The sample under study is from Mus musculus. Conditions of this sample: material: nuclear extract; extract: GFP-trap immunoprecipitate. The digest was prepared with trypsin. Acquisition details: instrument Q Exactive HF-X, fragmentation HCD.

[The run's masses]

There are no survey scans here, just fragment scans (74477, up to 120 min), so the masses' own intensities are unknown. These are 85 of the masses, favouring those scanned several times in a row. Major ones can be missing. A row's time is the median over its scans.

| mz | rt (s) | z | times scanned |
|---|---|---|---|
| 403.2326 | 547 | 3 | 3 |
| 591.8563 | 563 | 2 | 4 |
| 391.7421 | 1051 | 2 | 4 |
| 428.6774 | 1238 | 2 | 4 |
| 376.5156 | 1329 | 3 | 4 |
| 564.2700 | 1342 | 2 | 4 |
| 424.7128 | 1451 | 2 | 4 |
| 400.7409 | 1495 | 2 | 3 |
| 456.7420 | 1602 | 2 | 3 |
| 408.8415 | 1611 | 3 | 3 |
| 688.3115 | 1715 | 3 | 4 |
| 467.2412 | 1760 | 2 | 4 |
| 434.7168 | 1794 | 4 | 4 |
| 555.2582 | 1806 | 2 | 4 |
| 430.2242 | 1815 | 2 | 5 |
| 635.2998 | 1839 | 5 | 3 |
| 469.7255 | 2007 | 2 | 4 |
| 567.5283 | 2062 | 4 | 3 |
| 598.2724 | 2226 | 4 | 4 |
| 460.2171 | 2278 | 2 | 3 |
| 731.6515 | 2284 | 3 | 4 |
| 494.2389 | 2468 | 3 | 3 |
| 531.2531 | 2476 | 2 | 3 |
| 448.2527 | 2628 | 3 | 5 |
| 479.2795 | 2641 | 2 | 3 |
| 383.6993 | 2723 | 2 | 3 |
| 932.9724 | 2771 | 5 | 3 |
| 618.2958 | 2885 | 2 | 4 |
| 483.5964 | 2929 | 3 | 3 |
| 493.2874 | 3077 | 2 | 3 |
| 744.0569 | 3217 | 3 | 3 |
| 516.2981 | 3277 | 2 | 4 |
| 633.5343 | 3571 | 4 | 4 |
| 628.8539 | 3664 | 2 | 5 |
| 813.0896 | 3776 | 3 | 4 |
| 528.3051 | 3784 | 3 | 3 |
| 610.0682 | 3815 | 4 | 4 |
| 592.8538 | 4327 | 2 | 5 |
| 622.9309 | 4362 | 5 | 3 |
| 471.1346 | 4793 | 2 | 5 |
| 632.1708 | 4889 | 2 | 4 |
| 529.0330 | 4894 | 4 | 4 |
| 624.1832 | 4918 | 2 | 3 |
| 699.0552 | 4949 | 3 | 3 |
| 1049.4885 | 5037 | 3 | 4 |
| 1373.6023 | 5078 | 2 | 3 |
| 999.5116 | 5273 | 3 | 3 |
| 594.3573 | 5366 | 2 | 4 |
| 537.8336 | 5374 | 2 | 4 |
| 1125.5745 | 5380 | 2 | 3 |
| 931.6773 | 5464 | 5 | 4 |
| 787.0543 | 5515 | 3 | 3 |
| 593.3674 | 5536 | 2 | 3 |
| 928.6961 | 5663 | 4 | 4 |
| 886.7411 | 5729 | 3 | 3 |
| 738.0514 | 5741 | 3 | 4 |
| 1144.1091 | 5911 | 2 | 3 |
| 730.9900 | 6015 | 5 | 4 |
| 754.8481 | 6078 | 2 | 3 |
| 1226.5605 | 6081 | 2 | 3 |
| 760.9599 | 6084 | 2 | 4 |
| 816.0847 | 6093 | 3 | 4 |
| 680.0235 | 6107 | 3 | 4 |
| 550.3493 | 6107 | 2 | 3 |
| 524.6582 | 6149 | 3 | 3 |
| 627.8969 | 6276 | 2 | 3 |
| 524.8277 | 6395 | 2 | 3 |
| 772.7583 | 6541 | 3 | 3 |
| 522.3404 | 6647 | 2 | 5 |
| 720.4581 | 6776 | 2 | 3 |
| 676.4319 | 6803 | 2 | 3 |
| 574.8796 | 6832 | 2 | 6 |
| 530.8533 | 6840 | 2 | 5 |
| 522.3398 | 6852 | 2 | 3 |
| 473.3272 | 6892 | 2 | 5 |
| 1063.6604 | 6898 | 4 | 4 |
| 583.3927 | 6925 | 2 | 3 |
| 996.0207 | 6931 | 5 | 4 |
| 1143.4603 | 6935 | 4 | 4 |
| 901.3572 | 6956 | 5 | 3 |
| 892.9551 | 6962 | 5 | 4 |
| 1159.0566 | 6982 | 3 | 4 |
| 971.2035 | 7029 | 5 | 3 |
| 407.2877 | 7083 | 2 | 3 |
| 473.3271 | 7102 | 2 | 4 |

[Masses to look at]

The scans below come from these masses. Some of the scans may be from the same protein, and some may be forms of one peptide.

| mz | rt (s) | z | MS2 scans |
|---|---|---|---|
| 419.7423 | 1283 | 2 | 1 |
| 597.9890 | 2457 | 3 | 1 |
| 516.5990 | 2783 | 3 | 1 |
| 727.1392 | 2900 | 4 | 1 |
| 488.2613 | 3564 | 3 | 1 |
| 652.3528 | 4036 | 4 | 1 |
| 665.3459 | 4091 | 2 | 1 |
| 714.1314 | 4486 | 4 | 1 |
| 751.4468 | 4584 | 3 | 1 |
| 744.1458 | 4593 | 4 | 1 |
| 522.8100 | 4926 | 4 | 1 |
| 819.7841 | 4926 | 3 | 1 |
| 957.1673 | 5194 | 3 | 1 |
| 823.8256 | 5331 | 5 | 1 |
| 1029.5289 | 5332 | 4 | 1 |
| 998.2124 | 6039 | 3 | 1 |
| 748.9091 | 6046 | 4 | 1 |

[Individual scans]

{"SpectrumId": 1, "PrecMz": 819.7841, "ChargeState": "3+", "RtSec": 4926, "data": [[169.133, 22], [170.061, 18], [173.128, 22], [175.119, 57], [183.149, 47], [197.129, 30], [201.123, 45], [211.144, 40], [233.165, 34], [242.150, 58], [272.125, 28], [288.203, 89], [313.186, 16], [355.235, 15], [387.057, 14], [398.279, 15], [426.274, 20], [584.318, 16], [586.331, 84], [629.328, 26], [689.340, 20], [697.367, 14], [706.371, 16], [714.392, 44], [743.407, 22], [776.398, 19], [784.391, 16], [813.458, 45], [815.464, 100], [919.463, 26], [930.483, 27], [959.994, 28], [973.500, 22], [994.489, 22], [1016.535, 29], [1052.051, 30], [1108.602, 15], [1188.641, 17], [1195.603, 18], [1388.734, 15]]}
Possible peptides:
#1 AGLLALMLHQTIQHDPLTTDLR [90%]
Annotation: y1+ +R at 175.119 | y2+ +L at 288.203 | y7+ at 815.464 | y8+ +D at 930.483 | y10+ +QH at 1195.603 | y16++ at 959.994 | y17++ +L at 1016.535 | y18++ +A at 1052.051 | y19++ +L at 1108.602 | b3+ +AGL at 242.150 | b4+ +L at 355.235 | b5+ +A at 426.274 | a5+ at 398.279

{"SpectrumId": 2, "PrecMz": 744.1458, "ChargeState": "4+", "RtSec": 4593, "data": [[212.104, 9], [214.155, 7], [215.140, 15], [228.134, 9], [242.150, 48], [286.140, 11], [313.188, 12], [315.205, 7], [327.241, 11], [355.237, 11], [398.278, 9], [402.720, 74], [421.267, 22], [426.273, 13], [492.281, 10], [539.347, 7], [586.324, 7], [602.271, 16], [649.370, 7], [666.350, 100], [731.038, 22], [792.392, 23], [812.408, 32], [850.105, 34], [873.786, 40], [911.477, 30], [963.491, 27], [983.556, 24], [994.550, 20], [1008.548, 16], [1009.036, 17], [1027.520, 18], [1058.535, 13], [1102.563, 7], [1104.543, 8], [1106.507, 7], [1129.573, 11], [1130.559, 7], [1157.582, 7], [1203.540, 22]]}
Relative to scan 1, the neutral mass is about 516.22 Da heavier. The peaks in common include scan 1's b3+, b4+ and b5+.
Possible peptides:
#1 AGLLALMLHQTIQHDPLTTDLRSSADR [90%]
Annotation: y7++ at 402.720 | y12++ at 666.350 | y14++ +HD at 792.392 | y17++ +TIQ at 963.491 | y18++ +Q at 1027.520 | y19+++ +H at 731.038 | y21+++ +ML at 812.408 | y22+++ +L at 850.105 | y23+++ +A at 873.786 | y24+++ +L at 911.477 | b3+ +AGL at 242.150 | b4+ +L at 355.237 | b5+ +A at 426.273 | y10-NH3+ at 1104.543 | a3+ at 214.155 | a4+ at 327.241 | a5+ at 398.278 | int. TI at 215.140

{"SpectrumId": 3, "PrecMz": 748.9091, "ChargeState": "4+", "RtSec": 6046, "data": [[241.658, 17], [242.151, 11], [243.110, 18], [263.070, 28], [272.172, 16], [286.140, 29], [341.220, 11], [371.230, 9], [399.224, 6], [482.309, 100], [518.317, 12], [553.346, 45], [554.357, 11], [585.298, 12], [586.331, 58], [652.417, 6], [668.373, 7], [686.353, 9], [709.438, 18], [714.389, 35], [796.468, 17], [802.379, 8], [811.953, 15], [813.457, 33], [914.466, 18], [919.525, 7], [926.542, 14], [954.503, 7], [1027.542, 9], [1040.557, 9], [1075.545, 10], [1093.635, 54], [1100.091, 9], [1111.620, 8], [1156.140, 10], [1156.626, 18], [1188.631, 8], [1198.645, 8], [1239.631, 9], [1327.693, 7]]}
Possible peptides:
#1 LGDLWTLDIETLTWNKPSLSGVAPLPR [99%]
Annotation: y2+ +PR at 272.172 | y4+ +PL at 482.309 | y4++ at 241.658 | y5+ +A at 553.346 | y6+ +V at 652.417 | y7+ +G at 709.438 | y8+ +S at 796.468 | y11+ +PSL at 1093.635 | y15++ at 811.953 | b3+ +LGD at 286.140 | b4+ +L at 399.224 | b5+ +W at 585.298 | b6+ +T at 686.353 | b8+ +LD at 914.466 | b9+ +I at 1027.542 | b11-H2O+ at 1239.631 | a4+ at 371.230

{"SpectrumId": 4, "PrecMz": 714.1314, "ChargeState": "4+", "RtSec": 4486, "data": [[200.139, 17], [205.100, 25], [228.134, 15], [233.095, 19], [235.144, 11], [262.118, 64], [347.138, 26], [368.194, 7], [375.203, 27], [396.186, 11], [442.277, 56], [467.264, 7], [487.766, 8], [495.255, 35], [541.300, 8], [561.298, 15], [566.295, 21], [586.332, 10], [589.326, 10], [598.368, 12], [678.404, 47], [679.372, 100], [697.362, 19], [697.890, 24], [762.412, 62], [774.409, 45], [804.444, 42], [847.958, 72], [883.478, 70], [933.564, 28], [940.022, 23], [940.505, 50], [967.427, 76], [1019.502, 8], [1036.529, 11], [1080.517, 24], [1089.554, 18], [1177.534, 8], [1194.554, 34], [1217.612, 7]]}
Possible peptides:
#1 QRVELLERELQELQDSLNVEREK [90%]
Annotation: y4+ at 561.298 | y6+ +NV at 774.409 | y8++ +SL at 487.766 | y9+ +D at 1089.554 | y10+ +Q at 1217.612 | b11++ at 697.890 | b12++ +E at 762.412 | b15++ +LQD at 940.505

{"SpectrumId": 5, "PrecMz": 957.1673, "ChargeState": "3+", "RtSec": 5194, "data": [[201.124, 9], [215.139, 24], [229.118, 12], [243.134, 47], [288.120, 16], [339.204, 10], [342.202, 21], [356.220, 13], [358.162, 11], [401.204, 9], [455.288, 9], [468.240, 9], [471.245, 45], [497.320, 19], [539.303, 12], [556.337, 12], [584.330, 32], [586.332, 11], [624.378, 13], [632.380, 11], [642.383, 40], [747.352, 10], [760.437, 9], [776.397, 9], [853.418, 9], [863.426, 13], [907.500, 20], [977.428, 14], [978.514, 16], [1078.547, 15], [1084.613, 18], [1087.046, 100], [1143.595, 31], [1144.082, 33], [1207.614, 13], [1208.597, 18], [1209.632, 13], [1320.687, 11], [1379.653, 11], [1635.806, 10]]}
Possible peptides:
#1 LELDILPLQEANAELSEKSGMLQAEK [90%]
Annotation: y7+ at 776.397 | y8+ +S at 863.426 | y12+ at 1320.687 | y16++ at 853.418 | y20++ at 1087.046 | y21++ +L at 1143.595 | b2+ +LE at 243.134 | b3+ +L at 356.220 | b4+ +D at 471.245 | b5+ +I at 584.330 | a2+ at 215.139 | a5+ at 556.337 | int. LS at 201.124 | int. LD at 229.118 | int. PLQ at 339.204 | int. LDI at 342.202 | int. ELD at 358.162 | int. AELS at 401.204 | int. LDIL at 455.288

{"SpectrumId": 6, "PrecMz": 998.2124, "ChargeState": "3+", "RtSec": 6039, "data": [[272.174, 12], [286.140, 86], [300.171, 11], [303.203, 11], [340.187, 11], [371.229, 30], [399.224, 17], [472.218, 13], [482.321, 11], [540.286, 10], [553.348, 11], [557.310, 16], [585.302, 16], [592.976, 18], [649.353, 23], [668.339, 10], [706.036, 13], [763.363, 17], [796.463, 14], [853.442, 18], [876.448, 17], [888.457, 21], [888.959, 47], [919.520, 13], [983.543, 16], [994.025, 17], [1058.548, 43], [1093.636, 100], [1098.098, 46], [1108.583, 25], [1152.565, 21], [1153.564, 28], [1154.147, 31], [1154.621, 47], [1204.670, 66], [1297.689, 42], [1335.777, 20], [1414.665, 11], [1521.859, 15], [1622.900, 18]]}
Same neutral mass as scan 3, at another charge and at about the same time. Shared peaks include that scan's b3+, b4+, b5+, y2+, y5+, y8+ and y11+.
Possible peptides:
#1 LGDLWTLDIETLTWNKPSLSGVAPLPR [90%]
Annotation: y2+ +PR at 272.174 | y5+ +APL at 553.348 | y8+ +SGV at 796.463 | y11+ +PSL at 1093.636 | y13+ +NK at 1335.777 | y14+ +W at 1521.859 | y15+ +T at 1622.900 | y18++ +ETL at 983.543 | y21++ +LDI at 1154.147 | y22++ +T at 1204.670 | y23++ +W at 1297.689 | b3+ +LGD at 286.140 | b4+ +L at 399.224 | b5+ +W at 585.302 | b6-H2O+ at 668.339 | a4+ at 371.229 | a5+ at 557.310 | int. LW at 300.171 | int. GDLW at 472.218

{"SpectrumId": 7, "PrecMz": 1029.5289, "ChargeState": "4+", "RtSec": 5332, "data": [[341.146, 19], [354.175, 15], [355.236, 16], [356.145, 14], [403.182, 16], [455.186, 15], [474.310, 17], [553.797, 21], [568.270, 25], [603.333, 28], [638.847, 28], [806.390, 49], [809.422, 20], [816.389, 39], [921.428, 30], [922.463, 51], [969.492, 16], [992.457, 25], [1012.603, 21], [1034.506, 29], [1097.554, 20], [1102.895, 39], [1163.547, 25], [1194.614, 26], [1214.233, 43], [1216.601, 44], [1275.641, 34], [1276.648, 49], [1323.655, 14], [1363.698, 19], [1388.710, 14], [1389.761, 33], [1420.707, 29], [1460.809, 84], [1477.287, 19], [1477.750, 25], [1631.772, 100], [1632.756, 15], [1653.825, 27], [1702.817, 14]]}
Possible peptides:
#1 LQLGGPAGDPQQIDAYLEDLLKEDRLPTALHEKSPESA [60%]
Annotation: y4+ at 403.182 | y25++ at 1420.707 | y26++ +I at 1477.287 | y29++ +PQQ at 1653.825 | y29+++ at 1102.895 | b3+ +LQL at 355.236 | b9+ at 809.422 | b11+ +PQ at 1034.506 | y30-NH3++ at 1702.817

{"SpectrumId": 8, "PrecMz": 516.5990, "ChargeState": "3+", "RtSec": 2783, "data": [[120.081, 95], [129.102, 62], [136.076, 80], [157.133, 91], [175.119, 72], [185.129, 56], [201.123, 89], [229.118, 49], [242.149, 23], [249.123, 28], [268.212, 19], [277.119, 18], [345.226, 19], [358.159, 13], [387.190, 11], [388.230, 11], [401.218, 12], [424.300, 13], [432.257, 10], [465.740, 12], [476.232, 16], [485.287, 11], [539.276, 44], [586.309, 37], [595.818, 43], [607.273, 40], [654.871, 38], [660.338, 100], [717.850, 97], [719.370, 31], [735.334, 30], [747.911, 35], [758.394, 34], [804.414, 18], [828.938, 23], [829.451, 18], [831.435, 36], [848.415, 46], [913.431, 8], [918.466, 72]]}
Possible peptides:
#1 LDELFEQERNVR [99%]
Annotation: y1+ +R at 175.119 | y3+ +NV at 388.230 | y6++ +QER at 401.218 | y7++ +E at 465.740 | y8++ +F at 539.276 | y9++ +L at 595.818 | y10++ +E at 660.338 | y11++ +D at 717.850 | b2+ +LD at 229.118 | b3+ +E at 358.159 | a2+ at 201.123 | int. FE-CO at 249.123 | int. FE at 277.119 | immonium F at 120.081

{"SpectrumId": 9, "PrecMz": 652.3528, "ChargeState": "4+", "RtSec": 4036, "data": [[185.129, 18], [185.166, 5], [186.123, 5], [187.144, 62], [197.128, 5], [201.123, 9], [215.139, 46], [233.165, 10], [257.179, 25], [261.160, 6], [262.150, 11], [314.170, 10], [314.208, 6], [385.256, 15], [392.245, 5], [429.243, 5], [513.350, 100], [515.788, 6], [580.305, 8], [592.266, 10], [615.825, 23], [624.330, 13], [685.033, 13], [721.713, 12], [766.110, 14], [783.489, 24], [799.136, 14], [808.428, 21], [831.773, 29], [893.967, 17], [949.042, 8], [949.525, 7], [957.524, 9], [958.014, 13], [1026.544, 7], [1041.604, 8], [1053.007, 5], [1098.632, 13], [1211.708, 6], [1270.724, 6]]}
Possible peptides:
#1 IAELQHKLENSLAELEQLRESR [90%]
Annotation: y2+ +SR at 262.150 | y8++ at 515.788 | y9++ +E at 580.305 | y10++ +A at 615.825 | y15++ at 893.967 | y16++ +K at 958.014 | y17++ +H at 1026.544 | y21+++ at 831.773 | b2+ +IA at 185.129 | b3+ +E at 314.170
Probably co-isolated: TLVTLGKEDLSIKISDLGGGVPLRK, charge 4, m/z 653.14; its peaks: b2+ at 215.139 | b3+ at 314.208 | y4+ at 513.350 | b9+ at 957.524 | y11+ at 1098.632 | y12+ at 1211.708 | b12+ at 1270.724

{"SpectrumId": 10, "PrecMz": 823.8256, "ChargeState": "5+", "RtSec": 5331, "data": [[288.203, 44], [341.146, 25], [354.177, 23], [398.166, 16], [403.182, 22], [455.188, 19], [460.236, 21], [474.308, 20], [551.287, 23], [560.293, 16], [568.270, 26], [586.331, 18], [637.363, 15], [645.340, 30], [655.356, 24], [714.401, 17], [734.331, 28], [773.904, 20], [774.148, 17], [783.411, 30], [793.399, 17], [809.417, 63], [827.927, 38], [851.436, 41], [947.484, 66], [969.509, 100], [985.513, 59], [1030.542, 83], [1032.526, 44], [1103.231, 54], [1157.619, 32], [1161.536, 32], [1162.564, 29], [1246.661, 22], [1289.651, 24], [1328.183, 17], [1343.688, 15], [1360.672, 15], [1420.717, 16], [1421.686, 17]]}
Possible peptides:
#1 LQLGGPAGDPQQIDAYLEDLLKEDRLPTALHEKSPESA [60%]
Annotation: y4+ at 403.182 | y21+++ at 793.399 | y25++ at 1420.717 | y25+++ at 947.484 | b7+ at 637.363 | b9+ +GD at 809.417 | b12+ +PQQ at 1162.564

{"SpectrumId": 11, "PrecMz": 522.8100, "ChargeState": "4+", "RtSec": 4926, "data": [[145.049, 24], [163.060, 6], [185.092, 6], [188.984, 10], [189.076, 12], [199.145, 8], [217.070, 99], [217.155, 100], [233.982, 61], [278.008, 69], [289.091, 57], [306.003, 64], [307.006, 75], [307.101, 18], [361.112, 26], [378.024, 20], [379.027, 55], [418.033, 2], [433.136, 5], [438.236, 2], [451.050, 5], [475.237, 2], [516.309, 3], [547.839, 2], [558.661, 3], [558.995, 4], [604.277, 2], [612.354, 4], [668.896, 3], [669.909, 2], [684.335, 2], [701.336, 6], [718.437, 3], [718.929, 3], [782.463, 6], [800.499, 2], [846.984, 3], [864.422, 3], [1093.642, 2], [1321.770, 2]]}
Possible peptides:
#1 [+42.0106]-AAVLQQVLERPELNKLPK [90%]
Annotation: y9++ at 547.839 | y10++ +E at 612.354 | y11++ +L at 668.896 | y12++ +V at 718.437 | y13++ +Q at 782.463 | b2+ +[+42.0106]-AA at 185.092

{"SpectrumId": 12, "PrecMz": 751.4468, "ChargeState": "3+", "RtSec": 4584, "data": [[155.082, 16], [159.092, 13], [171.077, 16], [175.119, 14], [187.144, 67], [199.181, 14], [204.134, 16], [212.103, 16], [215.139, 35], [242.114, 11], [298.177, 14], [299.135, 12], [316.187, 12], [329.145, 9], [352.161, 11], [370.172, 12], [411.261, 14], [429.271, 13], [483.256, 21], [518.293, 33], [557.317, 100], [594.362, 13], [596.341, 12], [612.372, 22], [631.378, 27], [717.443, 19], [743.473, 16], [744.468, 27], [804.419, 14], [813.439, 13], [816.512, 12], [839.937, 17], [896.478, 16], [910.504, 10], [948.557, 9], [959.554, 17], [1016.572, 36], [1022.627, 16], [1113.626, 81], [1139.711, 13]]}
Possible peptides:
#1 TITLVKSPISVPGGSALISNLGK [99%]
Annotation: y2+ +GK at 204.134 | y5+ +SNL at 518.293 | y6+ +I at 631.378 | y7+ +L at 744.468 | y10+ +GSA at 959.554 | y11+ +G at 1016.572 | y12+ +P at 1113.626 | y12++ at 557.317 | b2+ +TI at 215.139 | b3+ +T at 316.187 | b4+ +L at 429.271 | b7+ +VKS at 743.473 | b11+ at 1139.711 | b3-H2O+ at 298.177 | b4-H2O+ at 411.261 | b10-H2O+ at 1022.627 | a2+ at 187.144 | int. PG at 155.082 | int. PGG at 212.103 | int. PGGS at 299.135 | int. PGGSA at 370.172 | int. PGGSAL at 483.256

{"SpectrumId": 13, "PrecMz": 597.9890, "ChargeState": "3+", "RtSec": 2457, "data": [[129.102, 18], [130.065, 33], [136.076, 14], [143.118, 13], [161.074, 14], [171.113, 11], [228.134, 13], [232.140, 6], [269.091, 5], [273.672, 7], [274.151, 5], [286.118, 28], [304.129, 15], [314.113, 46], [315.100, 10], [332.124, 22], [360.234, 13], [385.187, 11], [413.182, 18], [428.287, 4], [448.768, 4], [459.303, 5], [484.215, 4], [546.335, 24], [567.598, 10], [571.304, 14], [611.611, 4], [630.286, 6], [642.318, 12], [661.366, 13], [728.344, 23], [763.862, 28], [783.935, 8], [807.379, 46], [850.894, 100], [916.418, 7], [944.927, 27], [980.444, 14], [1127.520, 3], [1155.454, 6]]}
Possible peptides: none found

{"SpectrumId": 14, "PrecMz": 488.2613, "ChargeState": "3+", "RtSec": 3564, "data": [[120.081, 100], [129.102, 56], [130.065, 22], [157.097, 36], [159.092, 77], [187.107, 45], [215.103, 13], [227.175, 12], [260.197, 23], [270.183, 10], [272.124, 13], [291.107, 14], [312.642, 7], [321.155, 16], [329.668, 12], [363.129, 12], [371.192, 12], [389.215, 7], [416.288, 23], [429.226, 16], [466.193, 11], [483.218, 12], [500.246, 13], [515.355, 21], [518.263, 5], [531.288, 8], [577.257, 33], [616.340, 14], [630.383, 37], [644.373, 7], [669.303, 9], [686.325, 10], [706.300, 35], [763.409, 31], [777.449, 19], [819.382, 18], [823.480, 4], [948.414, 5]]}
Possible peptides:
#1 KENQWFDVGVIK [99%]
Annotation: y2+ +IK at 260.197 | y4+ +GV at 416.288 | y5+ +V at 515.355 | y6+ +D at 630.383 | y7+ +F at 777.449 | b4+ at 500.246 | b5+ +W at 686.325 | b7+ +FD at 948.414 | y1-H2O+ at 129.102 | b4-NH3+ at 483.218 | b5-NH3+ at 669.303 | int. VG at 157.097 | int. DV-CO at 187.107 | int. DV at 215.103 | int. GVI at 270.183 | int. DVG at 272.124 | int. DVGV at 371.192 | immonium F at 120.081 | immonium W at 159.092

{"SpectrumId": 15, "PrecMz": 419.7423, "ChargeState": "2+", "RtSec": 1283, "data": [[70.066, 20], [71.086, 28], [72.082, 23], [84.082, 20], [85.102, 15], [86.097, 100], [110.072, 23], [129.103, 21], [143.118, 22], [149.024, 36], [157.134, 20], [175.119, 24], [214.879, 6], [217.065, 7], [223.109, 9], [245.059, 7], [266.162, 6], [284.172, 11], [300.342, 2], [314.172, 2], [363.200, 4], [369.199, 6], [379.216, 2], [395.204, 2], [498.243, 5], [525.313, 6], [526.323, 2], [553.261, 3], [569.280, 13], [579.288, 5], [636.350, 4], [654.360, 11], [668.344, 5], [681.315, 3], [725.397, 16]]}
Possible peptides:
#1 IAELQHK [95%]
Annotation: y2+ +HK at 284.172 | y4+ +LQ at 525.313 | y5+ +E at 654.360 | y6+ +A at 725.397 | y6++ at 363.200 | b3+ +IAE at 314.172 | y1-H2O+ at 129.103 | y2-H2O+ at 266.162 | y3-NH3+ at 395.204 | y5-H2O+ at 636.350 | a2+ at 157.134 | immonium K-NH3 at 84.082 | immonium L/I at 86.097 | immonium H at 110.072

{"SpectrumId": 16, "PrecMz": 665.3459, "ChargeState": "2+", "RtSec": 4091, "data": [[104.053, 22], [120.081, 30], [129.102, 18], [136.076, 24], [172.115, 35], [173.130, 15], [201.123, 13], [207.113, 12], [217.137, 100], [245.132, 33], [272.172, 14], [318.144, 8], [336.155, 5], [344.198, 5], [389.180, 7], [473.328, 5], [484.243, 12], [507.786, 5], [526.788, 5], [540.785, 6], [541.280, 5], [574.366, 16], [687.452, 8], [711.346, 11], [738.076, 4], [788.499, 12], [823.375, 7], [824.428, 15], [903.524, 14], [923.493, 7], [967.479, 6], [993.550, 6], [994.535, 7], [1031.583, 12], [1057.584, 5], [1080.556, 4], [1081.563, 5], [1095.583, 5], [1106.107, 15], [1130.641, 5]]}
Possible peptides:
#1 AYTAVLYFEPR [99%]
Annotation: y2+ +PR at 272.172 | y5+ +YFE at 711.346 | y6+ +L at 824.428 | y7+ +V at 923.493 | y8+ +A at 994.535 | y9+ +T at 1095.583 | b3+ +AYT at 336.155 | b3-H2O+ at 318.144 | b4-H2O+ at 389.180 | a2+ at 207.113 | immonium F at 120.081 | immonium Y at 136.076

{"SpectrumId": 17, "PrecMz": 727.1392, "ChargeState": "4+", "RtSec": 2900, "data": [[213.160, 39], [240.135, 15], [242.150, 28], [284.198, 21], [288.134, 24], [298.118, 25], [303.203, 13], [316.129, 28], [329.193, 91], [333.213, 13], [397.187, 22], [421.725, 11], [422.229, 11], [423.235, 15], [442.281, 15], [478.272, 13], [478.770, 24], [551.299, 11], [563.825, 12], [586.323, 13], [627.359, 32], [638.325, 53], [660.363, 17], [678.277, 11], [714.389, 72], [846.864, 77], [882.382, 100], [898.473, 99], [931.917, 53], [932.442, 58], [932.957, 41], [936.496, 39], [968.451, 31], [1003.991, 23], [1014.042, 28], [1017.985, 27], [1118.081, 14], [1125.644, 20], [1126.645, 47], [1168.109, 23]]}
Possible peptides:
#1 VLTEKTKELETAQDRNLGIQSQFTR [90%]
Annotation: y3+ +FTR at 423.235 | y4+ +Q at 551.299 | y5+ +S at 638.325 | y8+ +GIQ at 936.496 | y11++ +RNL at 660.363 | y20++ at 1168.109 | y23+++ +TEK at 898.473 | b2+ +VL at 213.160 | b10++ at 586.323 | b18++ at 1014.042 | int. LGI at 284.198

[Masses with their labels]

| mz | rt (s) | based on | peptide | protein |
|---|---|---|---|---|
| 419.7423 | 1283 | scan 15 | IAELQHK | Tpr |
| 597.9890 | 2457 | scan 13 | unlabelled | - |
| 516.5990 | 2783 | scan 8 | LDELFEQERNVR | Cxxc1 |
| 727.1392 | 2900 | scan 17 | VLTEKTKELETAQDRNLGIQSQFTR | Tpr |
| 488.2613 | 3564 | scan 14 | KENQWFDVGVIK | Hcfc1 |
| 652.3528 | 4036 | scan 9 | IAELQHKLENSLAELEQLRESR | Tpr |
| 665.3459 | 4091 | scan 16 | AYTAVLYFEPR | Morc1 |
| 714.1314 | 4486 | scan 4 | QRVELLERELQELQDSLNVEREK | Tpr |
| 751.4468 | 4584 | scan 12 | TITLVKSPISVPGGSALISNLGK | Hcfc1 |
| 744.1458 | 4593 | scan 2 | AGLLALMLHQTIQHDPLTTDLRSSADR | Cxxc1 |
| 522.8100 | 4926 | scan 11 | [+42.0106]-AAVLQQVLERPELNKLPK | Tpr |
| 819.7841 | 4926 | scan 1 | AGLLALMLHQTIQHDPLTTDLR | Cxxc1 |
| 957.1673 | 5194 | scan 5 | LELDILPLQEANAELSEKSGMLQAEK | Tpr |
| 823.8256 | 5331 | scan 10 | LQLGGPAGDPQQIDAYLEDLLKEDRLPTALHEKSPESA (uncertain) | Morc1, if the peptide is right |
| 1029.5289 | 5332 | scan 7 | LQLGGPAGDPQQIDAYLEDLLKEDRLPTALHEKSPESA (uncertain) | Morc1, if the peptide is right |
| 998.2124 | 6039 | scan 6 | LGDLWTLDIETLTWNKPSLSGVAPLPR | Hcfc1 |
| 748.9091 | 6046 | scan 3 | LGDLWTLDIETLTWNKPSLSGVAPLPR | Hcfc1 |

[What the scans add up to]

- Scans 1, 2 and 8: 3 peptides of CXXC-type zinc finger protein 1 (Cxxc1, Q9CWW7). These scans cover residues 616-627 and 634-660 of its 660 residues.
- Scans 3, 6, 12 and 14: 3 peptides of Host cell factor 1 (Hcfc1, Q61191). These scans cover residues 229-255, 660-682 and 1818-1829 of its 2045 residues.
- Scans 4, 5, 9, 11, 15 and 17: 6 peptides of Nucleoprotein TPR (Tpr, F6ZDS4). These scans cover residues 76-93, 165-189, 650-671, 1300-1322 and 1374-1399 of its 2431 residues.